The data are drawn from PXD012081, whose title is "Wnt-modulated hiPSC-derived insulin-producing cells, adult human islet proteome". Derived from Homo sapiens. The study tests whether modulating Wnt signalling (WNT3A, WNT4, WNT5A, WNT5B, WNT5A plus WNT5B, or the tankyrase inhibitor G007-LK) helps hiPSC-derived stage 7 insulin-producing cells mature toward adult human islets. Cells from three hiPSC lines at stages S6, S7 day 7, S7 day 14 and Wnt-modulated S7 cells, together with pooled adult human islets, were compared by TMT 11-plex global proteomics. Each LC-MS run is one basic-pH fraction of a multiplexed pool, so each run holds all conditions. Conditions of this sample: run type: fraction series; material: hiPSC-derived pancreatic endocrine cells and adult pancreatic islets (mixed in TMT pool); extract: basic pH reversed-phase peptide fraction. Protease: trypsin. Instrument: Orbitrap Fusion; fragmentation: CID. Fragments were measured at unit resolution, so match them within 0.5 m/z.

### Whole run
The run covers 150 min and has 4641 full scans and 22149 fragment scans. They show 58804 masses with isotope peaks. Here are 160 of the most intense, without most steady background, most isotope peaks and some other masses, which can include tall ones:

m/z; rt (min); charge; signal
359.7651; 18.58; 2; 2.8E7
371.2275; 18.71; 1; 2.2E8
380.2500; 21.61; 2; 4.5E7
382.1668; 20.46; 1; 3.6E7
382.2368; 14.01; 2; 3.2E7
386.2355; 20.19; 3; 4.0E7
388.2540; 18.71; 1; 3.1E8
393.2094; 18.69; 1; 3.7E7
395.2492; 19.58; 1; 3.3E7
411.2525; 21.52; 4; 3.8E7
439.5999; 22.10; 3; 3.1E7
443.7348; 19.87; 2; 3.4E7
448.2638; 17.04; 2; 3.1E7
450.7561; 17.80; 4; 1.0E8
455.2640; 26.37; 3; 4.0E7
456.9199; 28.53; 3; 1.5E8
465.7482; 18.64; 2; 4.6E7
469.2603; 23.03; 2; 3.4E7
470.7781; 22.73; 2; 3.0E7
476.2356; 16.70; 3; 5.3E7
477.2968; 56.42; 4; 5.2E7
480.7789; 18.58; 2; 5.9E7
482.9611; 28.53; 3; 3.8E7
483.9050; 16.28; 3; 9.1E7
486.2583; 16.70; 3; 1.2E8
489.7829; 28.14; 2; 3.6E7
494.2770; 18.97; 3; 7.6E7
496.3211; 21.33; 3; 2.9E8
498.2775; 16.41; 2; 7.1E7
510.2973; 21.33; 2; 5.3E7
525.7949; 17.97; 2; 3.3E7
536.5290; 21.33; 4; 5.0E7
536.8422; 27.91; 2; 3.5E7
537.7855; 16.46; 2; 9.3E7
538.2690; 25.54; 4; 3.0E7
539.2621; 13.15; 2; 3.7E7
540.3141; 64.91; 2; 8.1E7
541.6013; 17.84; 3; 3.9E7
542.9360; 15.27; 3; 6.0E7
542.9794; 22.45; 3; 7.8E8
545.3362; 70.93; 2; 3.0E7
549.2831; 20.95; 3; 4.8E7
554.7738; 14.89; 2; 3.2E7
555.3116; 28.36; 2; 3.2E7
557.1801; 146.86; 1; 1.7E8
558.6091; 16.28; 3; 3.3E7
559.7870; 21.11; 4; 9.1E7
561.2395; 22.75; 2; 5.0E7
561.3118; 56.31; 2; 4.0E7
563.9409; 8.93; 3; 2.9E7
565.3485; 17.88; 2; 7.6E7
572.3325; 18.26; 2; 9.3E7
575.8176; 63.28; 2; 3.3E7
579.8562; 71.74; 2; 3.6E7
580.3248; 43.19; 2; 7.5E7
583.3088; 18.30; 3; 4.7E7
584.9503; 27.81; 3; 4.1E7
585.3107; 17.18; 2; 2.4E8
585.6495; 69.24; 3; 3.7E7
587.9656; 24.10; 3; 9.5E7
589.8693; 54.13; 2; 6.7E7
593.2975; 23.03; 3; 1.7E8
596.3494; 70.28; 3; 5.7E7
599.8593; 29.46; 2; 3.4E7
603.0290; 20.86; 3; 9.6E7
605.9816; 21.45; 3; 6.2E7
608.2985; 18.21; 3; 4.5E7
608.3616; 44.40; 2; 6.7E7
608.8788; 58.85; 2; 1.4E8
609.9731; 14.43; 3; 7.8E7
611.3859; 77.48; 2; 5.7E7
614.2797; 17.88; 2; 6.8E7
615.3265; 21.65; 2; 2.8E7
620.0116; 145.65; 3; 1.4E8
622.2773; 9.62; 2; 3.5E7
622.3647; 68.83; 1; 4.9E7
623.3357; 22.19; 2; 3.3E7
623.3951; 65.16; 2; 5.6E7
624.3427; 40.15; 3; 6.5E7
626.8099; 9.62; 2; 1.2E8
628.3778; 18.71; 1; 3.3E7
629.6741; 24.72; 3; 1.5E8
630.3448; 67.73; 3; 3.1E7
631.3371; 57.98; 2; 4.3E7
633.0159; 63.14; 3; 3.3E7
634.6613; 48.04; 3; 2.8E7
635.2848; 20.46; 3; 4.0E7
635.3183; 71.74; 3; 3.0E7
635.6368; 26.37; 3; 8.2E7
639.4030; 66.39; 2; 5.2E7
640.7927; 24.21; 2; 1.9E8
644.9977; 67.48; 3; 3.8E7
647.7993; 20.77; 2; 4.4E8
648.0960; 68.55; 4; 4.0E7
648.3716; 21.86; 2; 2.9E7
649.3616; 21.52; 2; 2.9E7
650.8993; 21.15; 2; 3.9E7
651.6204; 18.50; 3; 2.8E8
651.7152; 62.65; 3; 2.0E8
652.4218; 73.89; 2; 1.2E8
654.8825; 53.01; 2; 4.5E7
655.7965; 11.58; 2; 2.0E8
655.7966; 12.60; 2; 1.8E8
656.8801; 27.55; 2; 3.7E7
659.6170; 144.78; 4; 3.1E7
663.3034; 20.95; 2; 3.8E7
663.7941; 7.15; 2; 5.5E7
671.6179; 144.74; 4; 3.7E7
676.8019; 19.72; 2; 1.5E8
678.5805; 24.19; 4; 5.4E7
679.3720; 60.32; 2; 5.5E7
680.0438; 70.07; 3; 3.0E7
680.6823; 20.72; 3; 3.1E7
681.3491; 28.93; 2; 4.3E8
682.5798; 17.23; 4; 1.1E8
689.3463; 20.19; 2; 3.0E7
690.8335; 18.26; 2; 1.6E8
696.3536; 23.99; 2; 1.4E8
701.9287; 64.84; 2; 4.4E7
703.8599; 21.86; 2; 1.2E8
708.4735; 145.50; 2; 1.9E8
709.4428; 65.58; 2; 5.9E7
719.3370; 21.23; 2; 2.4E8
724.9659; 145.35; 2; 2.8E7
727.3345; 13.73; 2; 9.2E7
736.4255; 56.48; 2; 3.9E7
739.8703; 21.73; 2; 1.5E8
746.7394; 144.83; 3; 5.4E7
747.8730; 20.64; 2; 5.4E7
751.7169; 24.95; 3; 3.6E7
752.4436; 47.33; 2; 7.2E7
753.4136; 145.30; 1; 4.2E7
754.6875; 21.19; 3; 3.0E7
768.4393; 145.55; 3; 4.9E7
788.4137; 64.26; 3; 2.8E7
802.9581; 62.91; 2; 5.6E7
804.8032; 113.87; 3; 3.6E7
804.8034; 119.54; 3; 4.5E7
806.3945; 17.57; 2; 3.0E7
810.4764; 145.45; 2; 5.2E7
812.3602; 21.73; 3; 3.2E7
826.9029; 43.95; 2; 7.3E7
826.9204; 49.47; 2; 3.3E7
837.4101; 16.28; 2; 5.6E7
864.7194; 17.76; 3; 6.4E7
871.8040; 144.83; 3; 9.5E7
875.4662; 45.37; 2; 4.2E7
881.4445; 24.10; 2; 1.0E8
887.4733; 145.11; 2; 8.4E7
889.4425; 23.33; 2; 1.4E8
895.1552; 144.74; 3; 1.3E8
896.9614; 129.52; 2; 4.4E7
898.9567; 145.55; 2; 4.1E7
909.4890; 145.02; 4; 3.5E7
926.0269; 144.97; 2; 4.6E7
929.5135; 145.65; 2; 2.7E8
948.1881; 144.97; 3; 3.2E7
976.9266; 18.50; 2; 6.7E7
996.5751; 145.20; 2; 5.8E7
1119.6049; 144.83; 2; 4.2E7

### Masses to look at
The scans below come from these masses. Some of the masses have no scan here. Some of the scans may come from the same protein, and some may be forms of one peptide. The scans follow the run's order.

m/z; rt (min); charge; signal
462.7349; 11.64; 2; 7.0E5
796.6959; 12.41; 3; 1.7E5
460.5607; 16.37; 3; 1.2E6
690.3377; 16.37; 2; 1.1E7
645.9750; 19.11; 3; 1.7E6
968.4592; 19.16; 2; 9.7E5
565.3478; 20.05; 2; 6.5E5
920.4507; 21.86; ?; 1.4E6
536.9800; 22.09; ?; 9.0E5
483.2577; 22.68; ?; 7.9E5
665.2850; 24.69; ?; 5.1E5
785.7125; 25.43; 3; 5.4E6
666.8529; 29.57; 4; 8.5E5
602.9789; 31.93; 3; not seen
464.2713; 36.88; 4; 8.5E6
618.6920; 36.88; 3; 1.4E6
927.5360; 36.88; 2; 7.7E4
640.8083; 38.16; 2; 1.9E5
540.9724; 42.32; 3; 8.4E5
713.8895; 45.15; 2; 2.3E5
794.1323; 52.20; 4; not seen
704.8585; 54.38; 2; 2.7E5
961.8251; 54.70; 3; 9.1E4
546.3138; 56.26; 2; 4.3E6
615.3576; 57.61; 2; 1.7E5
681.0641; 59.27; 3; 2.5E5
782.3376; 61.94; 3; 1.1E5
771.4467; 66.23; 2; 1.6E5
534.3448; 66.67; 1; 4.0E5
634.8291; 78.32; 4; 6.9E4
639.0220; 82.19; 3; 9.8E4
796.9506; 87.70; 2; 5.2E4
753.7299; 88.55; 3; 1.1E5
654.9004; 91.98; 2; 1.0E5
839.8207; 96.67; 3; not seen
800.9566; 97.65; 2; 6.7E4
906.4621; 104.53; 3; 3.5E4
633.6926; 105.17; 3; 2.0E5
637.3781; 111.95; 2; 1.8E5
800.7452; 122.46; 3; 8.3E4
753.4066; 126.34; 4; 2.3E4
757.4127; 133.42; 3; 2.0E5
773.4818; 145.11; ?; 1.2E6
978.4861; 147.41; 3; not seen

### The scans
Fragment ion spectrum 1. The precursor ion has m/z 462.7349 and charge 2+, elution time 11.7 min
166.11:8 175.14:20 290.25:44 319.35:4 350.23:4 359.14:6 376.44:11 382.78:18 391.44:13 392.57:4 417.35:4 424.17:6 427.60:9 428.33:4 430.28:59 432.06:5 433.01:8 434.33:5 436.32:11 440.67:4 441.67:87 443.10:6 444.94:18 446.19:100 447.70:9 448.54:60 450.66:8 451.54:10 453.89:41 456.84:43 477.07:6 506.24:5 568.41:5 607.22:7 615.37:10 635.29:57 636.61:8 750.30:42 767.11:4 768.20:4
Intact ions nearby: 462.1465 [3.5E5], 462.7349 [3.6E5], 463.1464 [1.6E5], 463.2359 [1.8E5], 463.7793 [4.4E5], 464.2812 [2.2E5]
Fragment ions: -
First choice: unassigned

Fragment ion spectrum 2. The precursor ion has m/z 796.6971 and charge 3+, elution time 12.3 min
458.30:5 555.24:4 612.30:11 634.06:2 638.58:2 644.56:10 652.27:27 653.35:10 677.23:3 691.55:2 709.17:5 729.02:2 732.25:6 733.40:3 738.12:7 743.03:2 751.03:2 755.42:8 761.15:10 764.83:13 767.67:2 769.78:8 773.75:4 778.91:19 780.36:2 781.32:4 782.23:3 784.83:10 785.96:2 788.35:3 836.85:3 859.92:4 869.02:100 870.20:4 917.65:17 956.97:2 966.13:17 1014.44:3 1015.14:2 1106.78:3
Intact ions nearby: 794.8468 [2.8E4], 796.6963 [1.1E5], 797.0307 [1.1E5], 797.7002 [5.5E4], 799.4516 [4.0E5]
Fragment ions:
y5 458.30
y6 555.24
y7 652.27
y8 781.32
b11++ 691.55
b14++ 869.02
b15++ 917.65
b16++ 966.13
b17++ 1014.44
y16-H2O++ 778.91
b15+++ or b3-NH3 612.30
b16+++ or y13++ 644.56
y7 isotope 653.35
First choice: [+229.1629]-DHM[+15.9949]NASAQGHSPEEPPPPSSA (prob. 99%)
Protein: BLOC-1-related complex subunit 8 (BORCS8, Q96FH0)

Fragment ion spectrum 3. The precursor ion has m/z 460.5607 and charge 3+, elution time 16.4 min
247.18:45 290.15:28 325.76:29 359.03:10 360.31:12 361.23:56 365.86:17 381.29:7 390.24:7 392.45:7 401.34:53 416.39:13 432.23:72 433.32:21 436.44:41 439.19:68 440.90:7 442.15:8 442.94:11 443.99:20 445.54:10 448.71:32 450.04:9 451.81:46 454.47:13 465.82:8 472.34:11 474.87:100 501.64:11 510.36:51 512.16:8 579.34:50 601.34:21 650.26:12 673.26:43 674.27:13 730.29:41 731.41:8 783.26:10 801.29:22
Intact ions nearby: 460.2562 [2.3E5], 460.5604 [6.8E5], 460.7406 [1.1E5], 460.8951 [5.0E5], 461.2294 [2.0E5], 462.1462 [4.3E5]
Fragment ions:
y3 361.23
y4 432.23
y5 579.34
y5++ 290.15
y6 650.26
y6++ 325.76
y7++ 390.24
b2 472.34
b3 601.34
b4 730.29
b4++ 365.86
b5 801.29
b5++ 401.34
b6++ 474.87
b7++ 510.36
y7-H2O++ 381.29
b5-H2O++ 392.45
b6-H2O++ 465.82
y4 isotope 433.32
b4 isotope 731.41
First choice: [+229.1629]-ELEEAM[+15.9949]AGER (prob. 99%)
Protein: Lamin-B2 (LMNB2, Q03252)

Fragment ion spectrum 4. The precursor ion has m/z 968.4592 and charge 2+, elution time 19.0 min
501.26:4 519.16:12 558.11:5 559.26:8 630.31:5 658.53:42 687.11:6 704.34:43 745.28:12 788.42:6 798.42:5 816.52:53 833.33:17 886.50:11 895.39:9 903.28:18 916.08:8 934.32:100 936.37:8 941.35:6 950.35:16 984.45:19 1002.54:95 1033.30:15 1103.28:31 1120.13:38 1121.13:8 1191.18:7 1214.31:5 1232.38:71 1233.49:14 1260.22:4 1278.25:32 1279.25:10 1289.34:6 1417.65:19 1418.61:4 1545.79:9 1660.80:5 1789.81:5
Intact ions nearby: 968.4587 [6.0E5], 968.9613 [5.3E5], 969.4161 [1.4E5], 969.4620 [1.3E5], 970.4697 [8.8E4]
Fragment ions:
y4 519.16
y6 704.34
y7 833.33
y8 934.32
y9 1033.30
y10 1120.13
y12 1278.25
b4 559.26
b5 658.53
b6 745.28
b7 816.52
b8 903.28
b9 1002.54
b11 1232.38
b13 1417.65
b14 1545.79
b15 1660.80
b16 1789.81
y4-H2O 501.26
y6-NH3 687.11
b7-H2O 798.42
b8-NH3 886.50
b9-H2O 984.45
a7 788.42
b10 or y10-NH3 1103.28
y10 isotope 1121.13
b11 isotope 1233.49
y12 isotope 1279.25
b13 isotope 1418.61
First choice: [+229.1629]-GQGSVSASVTEGQQN[+0.9840]EQ (prob. 95%)
Protein: Protein SEC13 homolog (SEC13, P55735)

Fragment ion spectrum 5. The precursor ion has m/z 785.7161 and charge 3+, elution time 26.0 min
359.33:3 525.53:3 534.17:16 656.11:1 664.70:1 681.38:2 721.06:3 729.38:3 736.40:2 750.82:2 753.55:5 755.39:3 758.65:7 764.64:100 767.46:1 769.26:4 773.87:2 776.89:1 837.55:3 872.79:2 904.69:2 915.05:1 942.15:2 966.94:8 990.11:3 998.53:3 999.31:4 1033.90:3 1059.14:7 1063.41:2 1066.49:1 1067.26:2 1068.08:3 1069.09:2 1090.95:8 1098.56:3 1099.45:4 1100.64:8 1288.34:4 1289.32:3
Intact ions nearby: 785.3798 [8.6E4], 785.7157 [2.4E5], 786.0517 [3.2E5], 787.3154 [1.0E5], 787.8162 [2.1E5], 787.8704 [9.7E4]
Fragment ions:
y7 769.26
y12+++ 534.17
b1 359.33
b5 755.39
b9++ 729.38
b11++ 837.55
b16++ 1090.95
First choice: [+229.1629]-EPGLESK[+229.1629]EEESAM[+15.9949]SSDR (prob. 80%)
Protein: Myosin phosphatase Rho-interacting protein (MPRIP, Q6WCQ1), if the peptide is right

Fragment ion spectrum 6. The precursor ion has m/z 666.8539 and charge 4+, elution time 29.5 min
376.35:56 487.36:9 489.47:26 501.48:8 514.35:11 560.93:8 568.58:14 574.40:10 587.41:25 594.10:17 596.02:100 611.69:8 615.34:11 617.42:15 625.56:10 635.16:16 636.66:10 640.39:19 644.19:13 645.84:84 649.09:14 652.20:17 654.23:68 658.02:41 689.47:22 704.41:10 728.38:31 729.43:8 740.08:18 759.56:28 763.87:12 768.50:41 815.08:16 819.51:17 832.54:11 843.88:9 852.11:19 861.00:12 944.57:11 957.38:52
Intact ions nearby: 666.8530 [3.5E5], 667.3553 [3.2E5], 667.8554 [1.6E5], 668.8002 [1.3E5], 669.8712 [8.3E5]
Fragment ions:
y1 376.35
y5++ 560.93
y6++ 625.56
y7++ 654.23
y8++ 689.47
y9++ 740.08
y10++ 768.50
y11++ 832.54
y12++ 861.00
b2 487.36
b4 615.34
b5 728.38
b7 944.57
b10++ 594.10
b11++ 644.19
b17-H2O++ 957.38
b5 isotope 729.43
First choice: [+229.1629]-QEAGISEGQGTAGEEEEK[+229.1629]K[+229.1629] (prob. 99%)
Protein: Density-regulated protein (DENR, O43583)

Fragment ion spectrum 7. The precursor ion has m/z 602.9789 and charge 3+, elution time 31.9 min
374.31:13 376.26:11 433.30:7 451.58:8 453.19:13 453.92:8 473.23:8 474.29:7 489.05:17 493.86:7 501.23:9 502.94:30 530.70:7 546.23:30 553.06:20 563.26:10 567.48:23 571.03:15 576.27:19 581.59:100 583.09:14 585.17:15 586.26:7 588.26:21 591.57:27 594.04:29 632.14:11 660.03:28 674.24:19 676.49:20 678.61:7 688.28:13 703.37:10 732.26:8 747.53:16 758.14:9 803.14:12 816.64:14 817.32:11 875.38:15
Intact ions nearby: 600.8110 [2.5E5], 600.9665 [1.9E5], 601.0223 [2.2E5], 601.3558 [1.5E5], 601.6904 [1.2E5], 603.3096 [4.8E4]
Fragment ions:
y5 489.05
y6 546.23
y7 674.24
y8 803.14
y10++ 530.70
b3 563.26
b4 676.49
b6 875.38
b7++ 502.94
b8++ 567.48
b10++ 660.03
b11++ 688.28
b7-H2O++ 493.86
First choice: [+229.1629]-M[+15.9949]SVLAQEEQGGSAVR (prob. 99%)
Protein: Negative elongation factor C/D (NELFCD, Q8IXH7)

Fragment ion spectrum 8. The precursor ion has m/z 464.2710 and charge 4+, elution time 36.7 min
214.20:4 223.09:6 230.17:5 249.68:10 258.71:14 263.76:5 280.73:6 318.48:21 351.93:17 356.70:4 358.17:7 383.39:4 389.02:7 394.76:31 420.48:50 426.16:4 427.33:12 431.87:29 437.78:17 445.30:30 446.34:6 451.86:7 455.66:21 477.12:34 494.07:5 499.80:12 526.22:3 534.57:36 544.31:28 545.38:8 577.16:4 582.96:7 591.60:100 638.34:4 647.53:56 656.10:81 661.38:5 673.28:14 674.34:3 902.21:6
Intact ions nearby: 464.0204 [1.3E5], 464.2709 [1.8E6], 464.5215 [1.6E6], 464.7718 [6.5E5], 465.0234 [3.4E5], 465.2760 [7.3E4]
Fragment ions:
y4++ 351.93
y5++ 420.48
y6++ 477.12
y6+++ 318.48
y7++ 534.57
y7+++ 356.70
y8++ 591.60
y8+++ 394.76
y9++ 656.10
y9+++ 437.78
b1 358.17
b2 445.30
b3 544.31
b4 673.28
b6++ 451.86
b2-H2O 427.33
b2 isotope 446.34
b3 isotope 545.38
b4 isotope 674.34
First choice: [+229.1629]-QSVENDIHGLRK[+229.1629] (prob. 99%)
Protein: Keratin, type I cytoskeletal 18 (KRT18, P05783) (or a close relative)

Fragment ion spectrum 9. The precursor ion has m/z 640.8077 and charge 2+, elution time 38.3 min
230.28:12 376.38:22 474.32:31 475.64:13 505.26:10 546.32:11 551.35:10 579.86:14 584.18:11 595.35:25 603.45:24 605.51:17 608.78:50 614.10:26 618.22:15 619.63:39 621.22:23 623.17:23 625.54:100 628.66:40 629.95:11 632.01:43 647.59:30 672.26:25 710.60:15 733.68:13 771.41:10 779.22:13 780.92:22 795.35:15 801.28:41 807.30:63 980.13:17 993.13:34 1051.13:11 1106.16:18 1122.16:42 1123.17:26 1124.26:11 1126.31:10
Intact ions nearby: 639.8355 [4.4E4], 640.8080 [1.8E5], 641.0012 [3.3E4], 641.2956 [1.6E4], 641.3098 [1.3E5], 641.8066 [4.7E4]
Fragment ions:
y3 474.32
y7 980.13
b5 807.30
b6 993.13
a5 779.22
precursor-H2O++ 632.01
First choice: [+229.1629]-AGC[+57.0215]C[+57.0215]EWLR (prob. 98%)
Protein: Probable phospholipid-transporting ATPase IIA (ATP9A, O75110)

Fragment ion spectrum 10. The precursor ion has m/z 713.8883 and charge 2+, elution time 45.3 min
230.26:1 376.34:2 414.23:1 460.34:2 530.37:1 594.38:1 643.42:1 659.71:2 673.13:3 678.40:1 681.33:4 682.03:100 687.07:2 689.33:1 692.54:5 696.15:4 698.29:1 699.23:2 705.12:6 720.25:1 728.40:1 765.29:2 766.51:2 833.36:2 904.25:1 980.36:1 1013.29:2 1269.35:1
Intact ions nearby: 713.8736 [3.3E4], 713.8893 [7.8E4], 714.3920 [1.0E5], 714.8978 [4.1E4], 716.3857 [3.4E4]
Fragment ions:
y3 594.38
a4 692.54
precursor-H2O++ 705.12
First choice: [+229.1629]-TEMEIAM[+15.9949]K[+229.1629] (prob. 90%)
Protein: RUN and FYVE domain-containing protein 1 (RUFY1, Q96T51)

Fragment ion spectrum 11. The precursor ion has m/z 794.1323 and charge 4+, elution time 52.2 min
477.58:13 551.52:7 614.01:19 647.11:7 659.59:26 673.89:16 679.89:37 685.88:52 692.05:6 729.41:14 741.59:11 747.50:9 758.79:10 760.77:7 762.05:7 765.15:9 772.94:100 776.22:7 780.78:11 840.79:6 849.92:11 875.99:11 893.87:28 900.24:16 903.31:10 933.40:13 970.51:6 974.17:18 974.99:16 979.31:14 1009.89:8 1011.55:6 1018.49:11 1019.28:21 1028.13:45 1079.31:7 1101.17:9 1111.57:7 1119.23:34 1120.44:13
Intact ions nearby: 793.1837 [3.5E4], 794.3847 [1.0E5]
Fragment ions:
y2 477.58
y9++ 614.01
y10++ 692.05
y17++ 1028.13
y17+++ 685.88
b5 659.59
y5-H2O 760.77
y17-H2O++ 1019.28
b14-H2O++ 772.94
b20-H3PO4++ 1101.17
First choice: [+229.1629]-GEGDAPFSEPGTTSTQRPSS[+79.9663]PETATK[+229.1629] (prob. 45%); else [+229.1629]-GEGDAPFSEPGTTSTQRPSSPET[+79.9663]ATK[+229.1629] (prob. 15%); else [+229.1629]-GEGDAPFSEPGTTSTQRPS[+79.9663]SPETATK[+229.1629] (prob. 5%); else [+229.1629]-GEGDAPFSEPGTTSTQRPSSPETAT[+79.9663]K[+229.1629] (prob. 5%)
The site of the modification is ambiguous.
Protein: Serine/arginine repetitive matrix protein 2 (SRRM2, Q9UQ35), if the peptide is right

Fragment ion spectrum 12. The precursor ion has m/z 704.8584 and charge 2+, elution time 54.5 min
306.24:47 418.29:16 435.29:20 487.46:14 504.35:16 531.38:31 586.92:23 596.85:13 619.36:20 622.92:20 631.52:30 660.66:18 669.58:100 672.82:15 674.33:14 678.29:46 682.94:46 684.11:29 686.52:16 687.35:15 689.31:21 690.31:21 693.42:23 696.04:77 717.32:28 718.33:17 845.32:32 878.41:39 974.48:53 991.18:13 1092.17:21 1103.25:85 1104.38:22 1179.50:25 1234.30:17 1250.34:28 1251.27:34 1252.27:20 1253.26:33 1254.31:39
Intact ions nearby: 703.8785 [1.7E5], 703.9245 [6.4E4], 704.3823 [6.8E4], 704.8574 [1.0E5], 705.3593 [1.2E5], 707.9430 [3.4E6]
Fragment ions:
y2 306.24
y3 435.29
y6 878.41
y7 991.18
b2 418.29
b3 531.38
b4 717.32
b5 845.32
b6 974.48
b7 1103.25
b8 1234.30
y5-H2O 674.33
precursor-H2O++ 696.04
b7 isotope 1104.38
First choice: [+229.1629]-STLWQEEMR (prob. 99%)
Protein: Myosin phosphatase Rho-interacting protein (MPRIP, Q6WCQ1)

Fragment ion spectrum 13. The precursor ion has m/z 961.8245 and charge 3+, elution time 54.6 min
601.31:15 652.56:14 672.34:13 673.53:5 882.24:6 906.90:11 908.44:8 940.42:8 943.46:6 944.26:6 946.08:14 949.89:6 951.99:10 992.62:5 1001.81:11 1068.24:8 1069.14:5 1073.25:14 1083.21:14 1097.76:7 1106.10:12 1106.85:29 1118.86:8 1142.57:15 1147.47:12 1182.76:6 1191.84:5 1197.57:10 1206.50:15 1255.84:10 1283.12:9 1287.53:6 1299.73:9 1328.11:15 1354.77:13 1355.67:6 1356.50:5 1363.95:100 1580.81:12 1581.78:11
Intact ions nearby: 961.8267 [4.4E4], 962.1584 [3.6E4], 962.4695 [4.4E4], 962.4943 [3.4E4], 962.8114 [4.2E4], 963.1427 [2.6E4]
Fragment ions:
y10 882.24
y12 1068.24
y18 1580.81
y24++ 1106.85
y26++ 1206.50
y27++ 1255.84
b4 601.31
b5 672.34
b10 1147.47
b11++ 652.56
b17++ 908.44
b18++ 951.99
b19++ 1001.81
b20++ 1083.21
b21++ 1118.86
b23++ 1182.76
b26++ 1283.12
b19-H2O++ 992.62
y26-NH3++ or y26-H2O++ 1197.57
b5 isotope 673.53
y12 isotope 1069.14
y18 isotope 1581.78
First choice: [+229.1629]-GSVQAPSYGARPVSSAASVYAGAGGSGSR (prob. 99%)
Protein: Keratin, type I cytoskeletal 18 (KRT18, P05783) (or a close relative)

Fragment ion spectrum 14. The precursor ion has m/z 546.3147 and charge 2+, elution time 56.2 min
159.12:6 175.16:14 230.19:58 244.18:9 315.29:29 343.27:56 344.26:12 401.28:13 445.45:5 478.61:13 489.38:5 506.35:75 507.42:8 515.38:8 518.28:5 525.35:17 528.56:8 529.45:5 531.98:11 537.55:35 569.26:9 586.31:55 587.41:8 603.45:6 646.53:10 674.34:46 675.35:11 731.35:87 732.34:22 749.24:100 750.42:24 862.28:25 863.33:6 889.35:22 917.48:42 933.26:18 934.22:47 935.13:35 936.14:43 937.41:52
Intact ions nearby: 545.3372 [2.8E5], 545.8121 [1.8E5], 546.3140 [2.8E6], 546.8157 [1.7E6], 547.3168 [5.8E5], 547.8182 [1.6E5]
Fragment ions:
y1 175.16
y5 586.31
y6 749.24
b1 343.27
b2 506.35
b3 603.45
b4 674.34
b5 731.35
b6 917.48
y3-NH3 401.28
y5-NH3 569.26
a1 315.29
precursor-H2O++ 537.55
imm(W) 159.12
b2 isotope 507.42
y5 isotope 587.41
b4 isotope 675.35
y6 isotope 750.42
First choice: [+229.1629]-IYPAGWR (prob. 99%)
Protein: 1-phosphatidylinositol 4,5-bisphosphate phosphodiesterase delta-1 (PLCD1, P51178)

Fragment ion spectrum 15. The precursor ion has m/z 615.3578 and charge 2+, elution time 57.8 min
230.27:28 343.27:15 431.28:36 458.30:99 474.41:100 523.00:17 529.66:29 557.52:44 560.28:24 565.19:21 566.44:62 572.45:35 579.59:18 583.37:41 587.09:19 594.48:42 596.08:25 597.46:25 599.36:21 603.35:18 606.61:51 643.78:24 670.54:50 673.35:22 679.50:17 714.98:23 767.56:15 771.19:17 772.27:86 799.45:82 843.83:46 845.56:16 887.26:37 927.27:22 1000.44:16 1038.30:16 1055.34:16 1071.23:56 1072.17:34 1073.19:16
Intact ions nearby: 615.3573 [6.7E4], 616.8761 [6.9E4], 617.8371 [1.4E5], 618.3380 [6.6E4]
Fragment ions:
y3 431.28
y4 560.28
y5 673.35
y6 772.27
y7 887.26
b1 343.27
b2 458.30
b3 557.52
b4 670.54
b5 799.45
precursor-H2O++ 606.61
First choice: [+229.1629]-LDVLEQQR (prob. 99%)
Protein: Rab effector Noc2 (RPH3AL, Q9UNE2)

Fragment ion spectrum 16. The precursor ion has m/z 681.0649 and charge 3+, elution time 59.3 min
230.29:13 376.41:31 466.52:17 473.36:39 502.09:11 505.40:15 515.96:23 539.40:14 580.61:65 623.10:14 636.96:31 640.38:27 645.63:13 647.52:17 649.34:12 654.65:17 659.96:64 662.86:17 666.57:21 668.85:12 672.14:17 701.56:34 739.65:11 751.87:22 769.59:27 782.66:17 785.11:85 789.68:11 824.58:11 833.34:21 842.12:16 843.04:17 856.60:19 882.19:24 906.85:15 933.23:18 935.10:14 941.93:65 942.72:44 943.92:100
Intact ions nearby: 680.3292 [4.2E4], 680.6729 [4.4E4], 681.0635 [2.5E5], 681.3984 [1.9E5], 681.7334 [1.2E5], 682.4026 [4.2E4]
Fragment ions:
y1 376.41
y2 539.40
y3 640.38
y4 769.59
y9++ 785.11
b2 473.36
b4++ 466.52
b5++ 515.96
b6++ 580.61
b7++ 636.96
b8++ 701.56
b9++ 751.87
b10-H2O++ 824.58
First choice: [+229.1629]-QDTK[+229.1629]VELETYK[+229.1629] (prob. 99%)
Protein: RUN and FYVE domain-containing protein 1 (RUFY1, Q96T51)

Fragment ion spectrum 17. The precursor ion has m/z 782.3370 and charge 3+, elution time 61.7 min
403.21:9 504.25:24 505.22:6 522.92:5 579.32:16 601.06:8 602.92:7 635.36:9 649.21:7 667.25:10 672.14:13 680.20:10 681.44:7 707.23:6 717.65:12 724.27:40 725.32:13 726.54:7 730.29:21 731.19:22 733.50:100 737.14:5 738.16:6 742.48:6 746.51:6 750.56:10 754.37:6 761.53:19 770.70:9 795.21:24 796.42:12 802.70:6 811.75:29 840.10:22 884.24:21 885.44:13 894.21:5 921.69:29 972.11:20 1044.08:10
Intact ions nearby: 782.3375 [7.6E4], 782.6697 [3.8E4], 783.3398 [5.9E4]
Fragment ions:
y4 403.21
y5 504.25
y6 667.25
y7 724.27
y8 795.21
y9 894.21
y13++ 731.19
b3 579.32
b4 680.20
b5 737.14
b12++ 811.75
b13++ 840.10
b14++ 921.69
b15++ 972.11
y6-H2O 649.21
y7-NH3 707.23
b6 or y16++ 884.24
y5 isotope 505.22
y7 isotope 725.32
First choice: [+229.1629]-DYATGFC[+57.0215]C[+57.0215]SC[+57.0215]VAGYTGNGR (prob. 99%)
Protein: Nidogen-1 (NID1, P14543)

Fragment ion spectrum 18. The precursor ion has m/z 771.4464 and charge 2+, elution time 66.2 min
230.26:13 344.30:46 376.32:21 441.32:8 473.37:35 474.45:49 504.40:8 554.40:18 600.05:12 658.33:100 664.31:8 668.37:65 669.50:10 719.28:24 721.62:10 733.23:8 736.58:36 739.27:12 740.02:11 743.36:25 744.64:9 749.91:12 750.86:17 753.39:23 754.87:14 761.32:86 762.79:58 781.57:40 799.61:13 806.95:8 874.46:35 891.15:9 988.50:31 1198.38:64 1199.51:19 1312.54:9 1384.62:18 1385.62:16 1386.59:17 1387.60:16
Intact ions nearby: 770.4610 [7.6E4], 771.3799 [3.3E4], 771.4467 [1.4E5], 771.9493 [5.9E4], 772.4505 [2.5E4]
Fragment ions:
y1 376.32
y2 504.40
y3 664.31
y4 761.32
y5 874.46
y6 988.50
y8 1198.38
y8++ 600.05
b1 344.30
b2 441.32
b3 554.40
b4 668.37
b5 781.57
y4-H2O 743.36
a5 753.39
precursor-H2O++ 762.79
b4 isotope 669.50
y8 isotope 1199.51
First choice: [+229.1629]-NPLNLPC[+57.0215]QK[+229.1629] (prob. 99%)
Protein: Transcription factor AP-2 gamma (TFAP2C, Q92754)

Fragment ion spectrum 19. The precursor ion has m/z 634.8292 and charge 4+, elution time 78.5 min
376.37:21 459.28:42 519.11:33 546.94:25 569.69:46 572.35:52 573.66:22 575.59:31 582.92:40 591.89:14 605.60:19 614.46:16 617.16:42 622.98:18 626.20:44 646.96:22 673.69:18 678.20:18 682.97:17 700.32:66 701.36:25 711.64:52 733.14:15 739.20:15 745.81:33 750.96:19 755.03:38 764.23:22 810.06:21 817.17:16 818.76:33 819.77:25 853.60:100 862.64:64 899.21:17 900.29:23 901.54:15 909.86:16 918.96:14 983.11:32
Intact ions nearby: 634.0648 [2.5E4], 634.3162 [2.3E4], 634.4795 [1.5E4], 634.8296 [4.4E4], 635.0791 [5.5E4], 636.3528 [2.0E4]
Fragment ions:
y3 459.28
y4 572.35
y5 700.32
y7 900.29
y10++ 622.98
y12++ 750.96
y13+++ 546.94
y17+++ 673.69
b2 519.11
b8++ 582.92
b9++ 646.96
b10++ 711.64
b11++ 755.03
b12++ 818.76
b13++ 862.64
b14++ 918.96
b15++ 983.11
b17+++ 739.20
b14-H2O++ 909.86
y5 isotope 701.36
First choice: [+229.1629]-C[+57.0215]ELGPLHQQESQSLQLHFR (prob. 99%)
Protein: Integrin alpha-5 (ITGA5, P08648)

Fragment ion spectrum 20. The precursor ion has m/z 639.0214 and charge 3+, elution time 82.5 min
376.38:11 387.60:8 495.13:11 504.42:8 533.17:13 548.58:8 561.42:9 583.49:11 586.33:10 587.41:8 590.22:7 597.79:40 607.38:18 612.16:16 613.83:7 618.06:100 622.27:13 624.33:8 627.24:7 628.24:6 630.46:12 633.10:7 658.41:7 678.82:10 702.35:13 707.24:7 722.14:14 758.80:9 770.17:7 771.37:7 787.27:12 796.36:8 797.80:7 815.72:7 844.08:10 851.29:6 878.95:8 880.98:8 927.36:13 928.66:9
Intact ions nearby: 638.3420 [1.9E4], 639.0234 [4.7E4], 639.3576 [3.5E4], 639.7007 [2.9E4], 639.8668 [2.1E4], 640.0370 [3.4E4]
Fragment ions:
y1 376.38
y2 504.42
y5 851.29
y6++ 495.13
b4 586.33
b6 796.36
b7 927.36
b8++ 533.17
b9++ 597.79
y10++ or y4 722.14
First choice: [+229.1629]-GVSIPLMHEAM[+15.9949]QK[+229.1629] (prob. 98%)
Protein: GRB10-interacting GYF protein 2 (GIGYF2, Q6Y7W6)

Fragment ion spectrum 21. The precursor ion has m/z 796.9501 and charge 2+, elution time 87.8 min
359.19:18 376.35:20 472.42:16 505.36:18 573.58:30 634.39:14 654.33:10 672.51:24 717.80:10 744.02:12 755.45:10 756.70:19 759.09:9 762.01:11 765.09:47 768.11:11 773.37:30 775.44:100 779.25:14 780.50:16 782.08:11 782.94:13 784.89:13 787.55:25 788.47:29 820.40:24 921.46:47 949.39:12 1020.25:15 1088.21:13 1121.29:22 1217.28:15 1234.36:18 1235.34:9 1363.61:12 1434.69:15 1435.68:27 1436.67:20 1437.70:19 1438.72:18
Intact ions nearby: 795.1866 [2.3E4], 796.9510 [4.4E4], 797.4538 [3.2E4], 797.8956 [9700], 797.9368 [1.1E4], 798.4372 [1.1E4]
Fragment ions:
y1 376.35
y2 505.36
y3 634.39
y4 820.40
y5 921.46
b1 359.19
b2 472.42
b4 672.51
b5 773.37
b4-H2O 654.33
b5-H2O 755.45
First choice: [+229.1629]-ELTVTWEEK[+229.1629] (prob. 99%)
Protein: Kinesin-like protein KIF13A (KIF13A, Q9H1H9)

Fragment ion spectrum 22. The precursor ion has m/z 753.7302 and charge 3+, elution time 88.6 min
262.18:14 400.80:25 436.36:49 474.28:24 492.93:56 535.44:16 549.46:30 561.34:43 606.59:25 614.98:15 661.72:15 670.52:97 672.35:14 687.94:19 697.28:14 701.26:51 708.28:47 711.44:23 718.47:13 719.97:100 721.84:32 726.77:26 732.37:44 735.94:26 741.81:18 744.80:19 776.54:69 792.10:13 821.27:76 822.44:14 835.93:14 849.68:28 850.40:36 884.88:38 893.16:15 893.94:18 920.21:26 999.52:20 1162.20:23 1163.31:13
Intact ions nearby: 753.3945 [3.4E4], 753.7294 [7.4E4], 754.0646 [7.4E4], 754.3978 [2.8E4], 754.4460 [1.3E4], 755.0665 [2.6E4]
Fragment ions:
y2 262.18
y4 474.28
y5 561.34
y6 708.28
y7 821.27
y8 920.21
b3 535.44
b4 672.35
b5++ 400.80
b6++ 436.36
b7++ 492.93
b8++ 549.46
b9++ 606.59
b10++ 670.52
b11++ 719.97
b12++ 776.54
b13++ 850.40
b14++ 893.94
b16++ 999.52
b10-NH3++ or b10-H2O++ 661.72
y7 isotope 822.44
First choice: [+229.1629]-M[+15.9949]TGHQALINQVLFSPDSR (prob. 99%)
Protein: Notchless protein homolog 1 (NLE1, Q9NVX2)

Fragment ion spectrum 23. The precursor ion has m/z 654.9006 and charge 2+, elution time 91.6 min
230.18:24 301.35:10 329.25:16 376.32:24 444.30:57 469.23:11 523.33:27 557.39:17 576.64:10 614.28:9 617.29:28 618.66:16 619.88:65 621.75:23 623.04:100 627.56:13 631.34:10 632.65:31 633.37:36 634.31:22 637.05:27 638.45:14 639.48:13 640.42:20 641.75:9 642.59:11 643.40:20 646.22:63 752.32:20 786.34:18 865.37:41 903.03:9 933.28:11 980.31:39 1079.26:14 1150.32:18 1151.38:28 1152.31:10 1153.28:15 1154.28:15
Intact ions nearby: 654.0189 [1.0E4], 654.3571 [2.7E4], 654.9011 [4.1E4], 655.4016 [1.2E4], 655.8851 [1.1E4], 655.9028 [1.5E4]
Fragment ions:
y1 376.32
y2 523.33
y4 752.32
y5 865.37
y6 980.31
b1 329.25
b2 444.30
b3 557.39
b5 786.34
y3-H2O 633.37
b4-H2O 640.42
a1 301.35
precursor-H2O++ 646.22
First choice: [+229.1629]-VDLTQFK[+229.1629] (prob. 98%)
Protein: Ketohexokinase (KHK, P50053)

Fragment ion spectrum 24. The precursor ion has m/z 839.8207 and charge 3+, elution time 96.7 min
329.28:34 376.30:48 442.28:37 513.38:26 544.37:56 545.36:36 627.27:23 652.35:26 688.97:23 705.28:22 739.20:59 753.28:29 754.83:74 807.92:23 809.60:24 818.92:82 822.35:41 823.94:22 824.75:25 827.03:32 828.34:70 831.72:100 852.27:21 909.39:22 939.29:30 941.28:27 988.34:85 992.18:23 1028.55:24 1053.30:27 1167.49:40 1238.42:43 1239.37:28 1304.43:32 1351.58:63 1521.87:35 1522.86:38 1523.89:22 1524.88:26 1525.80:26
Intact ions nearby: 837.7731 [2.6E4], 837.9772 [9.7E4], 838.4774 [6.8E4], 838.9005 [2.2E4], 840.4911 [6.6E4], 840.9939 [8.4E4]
Fragment ions: -
First choice: none found

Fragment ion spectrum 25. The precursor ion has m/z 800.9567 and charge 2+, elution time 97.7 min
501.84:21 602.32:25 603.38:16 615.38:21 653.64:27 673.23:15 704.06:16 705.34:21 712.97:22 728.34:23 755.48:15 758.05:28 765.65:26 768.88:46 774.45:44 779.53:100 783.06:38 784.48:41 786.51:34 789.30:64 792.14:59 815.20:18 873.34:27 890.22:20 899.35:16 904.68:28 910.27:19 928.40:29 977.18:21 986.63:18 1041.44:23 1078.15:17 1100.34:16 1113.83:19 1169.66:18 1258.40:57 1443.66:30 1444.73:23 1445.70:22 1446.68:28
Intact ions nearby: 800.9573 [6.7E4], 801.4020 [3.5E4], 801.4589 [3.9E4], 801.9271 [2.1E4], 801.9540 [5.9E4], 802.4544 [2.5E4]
Fragment ions:
y5 673.23
y6 786.51
y7 873.34
y8 986.63
y9 1100.34
y11 1258.40
b4 615.38
b5 728.34
b6 815.20
b7 928.40
b8 1041.44
b9 1169.66
precursor-H2O++ 792.14
First choice: [+229.1629]-IGTNLSLIQC[+57.0215]PR (prob. 99%)
Protein: Mitochondrial fission regulator 1 (MTFR1, Q15390)

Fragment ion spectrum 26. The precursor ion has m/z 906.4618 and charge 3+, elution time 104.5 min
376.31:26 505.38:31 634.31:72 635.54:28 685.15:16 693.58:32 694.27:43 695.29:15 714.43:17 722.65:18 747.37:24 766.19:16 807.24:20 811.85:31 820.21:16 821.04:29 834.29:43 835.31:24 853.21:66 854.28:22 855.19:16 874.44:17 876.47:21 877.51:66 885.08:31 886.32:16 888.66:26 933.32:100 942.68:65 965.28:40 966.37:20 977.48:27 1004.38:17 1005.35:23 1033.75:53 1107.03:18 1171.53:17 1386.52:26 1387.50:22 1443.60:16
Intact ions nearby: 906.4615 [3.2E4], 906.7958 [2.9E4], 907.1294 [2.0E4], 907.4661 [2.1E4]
Fragment ions:
y1 376.31
y2 505.38
y3 634.31
y4 747.37
y5 834.29
y6 965.28
b4 766.19
b5 853.21
b11 1386.52
b11++ 694.27
b12 1443.60
b12++ 722.65
b14++ 820.21
b16++ 942.68
b18-H2O++ 1033.75
y19++ or b19++ 1107.03
b20++ or y20-H2O++ 1171.53
b5 isotope 854.28
y6 isotope 966.37
b11 isotope 1387.50
First choice: [+229.1629]-QM[+15.9949]NM[+15.9949]SPPPGNAGPVIMSIEEK[+229.1629] (prob. 99%)
Protein: Polyadenylate-binding protein 2 (PABPN1, Q86U42) (or a close relative)

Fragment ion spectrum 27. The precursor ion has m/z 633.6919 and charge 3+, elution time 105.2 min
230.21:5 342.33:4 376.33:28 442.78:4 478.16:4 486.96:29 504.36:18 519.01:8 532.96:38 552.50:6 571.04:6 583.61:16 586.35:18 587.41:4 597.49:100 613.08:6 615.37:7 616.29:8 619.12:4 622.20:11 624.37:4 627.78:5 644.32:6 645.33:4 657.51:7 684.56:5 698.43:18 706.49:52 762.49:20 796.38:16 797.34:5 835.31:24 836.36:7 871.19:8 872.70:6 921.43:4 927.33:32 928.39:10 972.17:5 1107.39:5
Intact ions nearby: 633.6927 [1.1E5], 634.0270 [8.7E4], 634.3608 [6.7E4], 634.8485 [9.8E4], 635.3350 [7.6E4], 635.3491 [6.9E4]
Compared with scan 20, the neutral mass is about 15.99 Da lighter. Shared peaks include scan 20's b4, b6, b7, b8++, b9++, y1 and y2. Moved by the same mass, divided by the ion's charge: scan 20's y5 to 835.31, y6++ to 486.96.
Fragment ions:
y1 376.33
y2 504.36
y4 706.49
y5 835.31
y6++ 486.96
y7++ 552.50
y9++ 657.51
b4 586.35
b6 796.38
b7 927.33
b8++ 532.96
b9++ 597.49
b11++ 698.43
b12++ 762.49
precursor-H2O+++ 627.78
b4 isotope 587.41
b6 isotope 797.34
y5 isotope 836.36
b7 isotope 928.39
First choice: [+229.1629]-GVSIPLMHEAMQK[+229.1629] (prob. 99%)
Protein: GRB10-interacting GYF protein 2 (GIGYF2, Q6Y7W6)

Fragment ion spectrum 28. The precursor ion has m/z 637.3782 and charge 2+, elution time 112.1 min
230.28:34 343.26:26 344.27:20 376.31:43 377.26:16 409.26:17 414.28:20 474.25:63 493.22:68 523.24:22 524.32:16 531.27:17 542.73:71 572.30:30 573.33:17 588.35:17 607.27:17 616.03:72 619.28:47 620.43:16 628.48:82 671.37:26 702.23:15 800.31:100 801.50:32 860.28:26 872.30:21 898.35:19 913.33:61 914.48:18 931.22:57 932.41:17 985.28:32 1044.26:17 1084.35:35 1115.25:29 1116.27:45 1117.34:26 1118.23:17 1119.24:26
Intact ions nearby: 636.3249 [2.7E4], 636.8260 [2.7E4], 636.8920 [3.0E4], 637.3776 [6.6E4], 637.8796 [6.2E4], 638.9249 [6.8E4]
Fragment ions:
y3 474.25
y5 702.23
y7 860.28
y8 931.22
b1 343.26
b2 414.28
b4 572.30
b5 671.37
b6 800.31
b7 913.33
precursor-H2O++ 628.48
b6 isotope 801.50
b7 isotope 914.48
y8 isotope 932.41
First choice: [+229.1629]-LASAVELWR (prob. 99%)
Protein: Unconventional myosin-IXb (MYO9B, Q13459)

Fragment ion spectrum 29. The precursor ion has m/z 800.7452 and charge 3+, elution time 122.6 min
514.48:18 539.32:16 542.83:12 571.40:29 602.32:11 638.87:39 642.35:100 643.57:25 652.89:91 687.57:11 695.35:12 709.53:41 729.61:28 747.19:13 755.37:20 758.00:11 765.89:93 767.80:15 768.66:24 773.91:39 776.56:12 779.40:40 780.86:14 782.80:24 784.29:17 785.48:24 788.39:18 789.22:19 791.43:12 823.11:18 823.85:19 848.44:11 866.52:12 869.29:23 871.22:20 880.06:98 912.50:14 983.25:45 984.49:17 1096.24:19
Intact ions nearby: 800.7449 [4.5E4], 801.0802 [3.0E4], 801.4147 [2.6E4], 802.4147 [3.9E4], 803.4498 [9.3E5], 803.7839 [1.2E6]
Fragment ions:
y6 642.35
y7 755.37
y8 869.29
y9 983.25
y13++ 687.57
b3 539.32
b6 912.50
b7++ 514.48
b8++ 542.83
b9++ 571.40
b10++ 652.89
b11++ 709.53
b14++ 880.06
First choice: [+229.1629]-DGHLLM[+15.9949]DGGYINNLPADIAR (prob. 99%)
Protein: Patatin-like phospholipase domain-containing protein 6 (PNPLA6, Q8IY17)

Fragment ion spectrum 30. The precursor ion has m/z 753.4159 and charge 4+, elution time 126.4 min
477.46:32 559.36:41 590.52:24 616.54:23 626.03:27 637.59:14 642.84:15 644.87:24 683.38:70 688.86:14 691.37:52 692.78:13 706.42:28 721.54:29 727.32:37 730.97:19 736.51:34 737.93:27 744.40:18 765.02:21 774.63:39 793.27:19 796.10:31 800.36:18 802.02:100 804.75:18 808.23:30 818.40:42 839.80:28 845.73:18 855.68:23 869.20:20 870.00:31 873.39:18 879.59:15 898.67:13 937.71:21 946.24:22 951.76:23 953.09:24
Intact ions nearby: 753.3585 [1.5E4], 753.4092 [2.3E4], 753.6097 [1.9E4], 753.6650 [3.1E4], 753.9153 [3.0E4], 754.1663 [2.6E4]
Fragment ions:
y2 477.46
y3 590.52
y4 691.37
y5 804.75
y9++ 637.59
y18+++ 818.40
b3 559.36
b11++ 796.10
b15+++ 683.38
b16+++ 736.51
b4-H2O 898.67
First choice: [+229.1629]-LTDK[+229.1629]TVIGC[+57.0215]SGFHGDC[+57.0215]LTLTK[+229.1629] (prob. 95%)
Protein: Proteasome subunit beta type-1 (PSMB1, P20618)

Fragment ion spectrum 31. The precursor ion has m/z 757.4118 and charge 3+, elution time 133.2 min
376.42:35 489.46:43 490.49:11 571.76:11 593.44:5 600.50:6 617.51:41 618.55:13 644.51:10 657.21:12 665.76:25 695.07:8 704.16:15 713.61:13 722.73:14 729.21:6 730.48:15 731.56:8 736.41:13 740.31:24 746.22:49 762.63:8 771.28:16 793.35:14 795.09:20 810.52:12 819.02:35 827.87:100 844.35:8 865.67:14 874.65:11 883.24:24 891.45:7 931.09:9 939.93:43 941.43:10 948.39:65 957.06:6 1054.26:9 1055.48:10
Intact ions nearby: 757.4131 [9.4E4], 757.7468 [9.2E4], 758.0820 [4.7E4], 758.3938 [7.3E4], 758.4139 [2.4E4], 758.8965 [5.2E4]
Fragment ions:
y1 376.42
y2 489.46
y3 617.51
y4 730.48
y10++ 665.76
b3 593.44
b5 793.35
b8++ 571.76
b12++ 771.28
b13++ 827.87
b14++ 891.45
b15++ 948.39
b10++ or y10-H2O++ 657.21
y2 isotope 490.49
y3 isotope 618.55
y4 isotope 731.56
First choice: [+229.1629]-SYLEAFNSNGNNLQLK[+229.1629] (prob. 99%)
Protein: CUB and zona pellucida-like domain-containing protein 1 (CUZD1, Q86UP6)

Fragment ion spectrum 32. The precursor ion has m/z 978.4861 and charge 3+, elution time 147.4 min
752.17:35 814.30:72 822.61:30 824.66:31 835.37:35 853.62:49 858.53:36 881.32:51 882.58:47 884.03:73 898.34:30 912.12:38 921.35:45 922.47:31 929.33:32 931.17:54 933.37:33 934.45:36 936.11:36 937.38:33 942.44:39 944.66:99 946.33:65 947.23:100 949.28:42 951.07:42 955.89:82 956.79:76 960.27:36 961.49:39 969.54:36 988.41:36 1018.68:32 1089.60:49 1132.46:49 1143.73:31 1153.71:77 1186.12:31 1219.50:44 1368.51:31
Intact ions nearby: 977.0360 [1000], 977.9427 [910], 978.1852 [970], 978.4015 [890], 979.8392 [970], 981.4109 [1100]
Fragment ions: -
First choice: not identified

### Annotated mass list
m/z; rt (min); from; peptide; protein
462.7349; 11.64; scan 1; no label; -
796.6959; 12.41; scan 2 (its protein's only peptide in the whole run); [+229.1629]-DHM[+15.9949]NASAQGHSPEEPPPPSSA; BORCS8 (rests on one peptide)
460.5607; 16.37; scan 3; [+229.1629]-ELEEAM[+15.9949]AGER; LMNB2
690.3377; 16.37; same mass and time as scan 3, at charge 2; [+229.1629]-ELEEAM[+15.9949]AGER; LMNB2
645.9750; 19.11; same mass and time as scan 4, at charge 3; [+229.1629]-GQGSVSASVTEGQQN[+0.9840]EQ; SEC13
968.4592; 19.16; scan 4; [+229.1629]-GQGSVSASVTEGQQN[+0.9840]EQ; SEC13
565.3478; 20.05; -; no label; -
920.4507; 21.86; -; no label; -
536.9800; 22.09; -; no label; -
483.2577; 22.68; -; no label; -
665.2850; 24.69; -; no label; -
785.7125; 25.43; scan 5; [+229.1629]-EPGLESK[+229.1629]EEESAM[+15.9949]SSDR (uncertain); MPRIP, if the peptide is right
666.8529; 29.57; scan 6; [+229.1629]-QEAGISEGQGTAGEEEEK[+229.1629]K[+229.1629]; DENR
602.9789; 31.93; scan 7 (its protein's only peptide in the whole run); [+229.1629]-M[+15.9949]SVLAQEEQGGSAVR; NELFCD (rests on one peptide)
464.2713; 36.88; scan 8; [+229.1629]-QSVENDIHGLRK[+229.1629]; KRT18 (or a close relative)
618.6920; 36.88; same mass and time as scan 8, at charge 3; [+229.1629]-QSVENDIHGLRK[+229.1629]; KRT18 (or a close relative)
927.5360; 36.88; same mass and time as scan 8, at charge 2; [+229.1629]-QSVENDIHGLRK[+229.1629]; KRT18 (or a close relative)
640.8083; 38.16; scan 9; [+229.1629]-AGC[+57.0215]C[+57.0215]EWLR; ATP9A
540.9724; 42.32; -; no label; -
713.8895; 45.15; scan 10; [+229.1629]-TEMEIAM[+15.9949]K[+229.1629]; RUFY1
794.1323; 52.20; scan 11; [+229.1629]-GEGDAPFSEPGTTSTQRPSS[+79.9663]PETATK[+229.1629] (only a guess); SRRM2, if the peptide is right
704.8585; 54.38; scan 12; [+229.1629]-STLWQEEMR; MPRIP
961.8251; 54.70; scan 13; [+229.1629]-GSVQAPSYGARPVSSAASVYAGAGGSGSR; KRT18 (or a close relative)
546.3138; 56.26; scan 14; [+229.1629]-IYPAGWR; PLCD1
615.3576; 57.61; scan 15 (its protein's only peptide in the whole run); [+229.1629]-LDVLEQQR; RPH3AL (rests on one peptide)
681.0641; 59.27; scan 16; [+229.1629]-QDTK[+229.1629]VELETYK[+229.1629]; RUFY1
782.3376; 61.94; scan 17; [+229.1629]-DYATGFC[+57.0215]C[+57.0215]SC[+57.0215]VAGYTGNGR; NID1
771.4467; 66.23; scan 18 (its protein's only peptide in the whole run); [+229.1629]-NPLNLPC[+57.0215]QK[+229.1629]; TFAP2C (rests on one peptide)
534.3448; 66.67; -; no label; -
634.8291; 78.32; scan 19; [+229.1629]-C[+57.0215]ELGPLHQQESQSLQLHFR; ITGA5
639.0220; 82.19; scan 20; [+229.1629]-GVSIPLMHEAM[+15.9949]QK[+229.1629]; GIGYF2
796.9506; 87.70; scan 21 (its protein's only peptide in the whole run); [+229.1629]-ELTVTWEEK[+229.1629]; KIF13A (rests on one peptide)
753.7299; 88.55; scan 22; [+229.1629]-M[+15.9949]TGHQALINQVLFSPDSR; NLE1
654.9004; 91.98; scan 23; [+229.1629]-VDLTQFK[+229.1629]; KHK
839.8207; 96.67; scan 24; no label; -
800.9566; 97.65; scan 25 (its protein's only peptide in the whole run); [+229.1629]-IGTNLSLIQC[+57.0215]PR; MTFR1 (rests on one peptide)
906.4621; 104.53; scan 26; [+229.1629]-QM[+15.9949]NM[+15.9949]SPPPGNAGPVIMSIEEK[+229.1629]; PABPN1 (or a close relative)
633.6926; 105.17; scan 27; [+229.1629]-GVSIPLMHEAMQK[+229.1629]; GIGYF2
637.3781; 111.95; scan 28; [+229.1629]-LASAVELWR; MYO9B
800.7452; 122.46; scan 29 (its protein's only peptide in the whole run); [+229.1629]-DGHLLM[+15.9949]DGGYINNLPADIAR; PNPLA6 (rests on one peptide)
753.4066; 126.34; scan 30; [+229.1629]-LTDK[+229.1629]TVIGC[+57.0215]SGFHGDC[+57.0215]LTLTK[+229.1629]; PSMB1
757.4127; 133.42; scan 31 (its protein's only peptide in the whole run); [+229.1629]-SYLEAFNSNGNNLQLK[+229.1629]; CUZD1 (rests on one peptide)
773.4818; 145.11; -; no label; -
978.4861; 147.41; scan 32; no label; -

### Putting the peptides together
- Scans 8 and 13: 2 peptides of Keratin, type I cytoskeletal 18 (KRT18, P05783). These scans cover residues 17-45 and 176-187 of its 430 residues.
- Scans 10 and 16: 2 peptides of RUN and FYVE domain-containing protein 1 (RUFY1, Q96T51). These scans cover residues 380-390 and 429-436 of its 708 residues.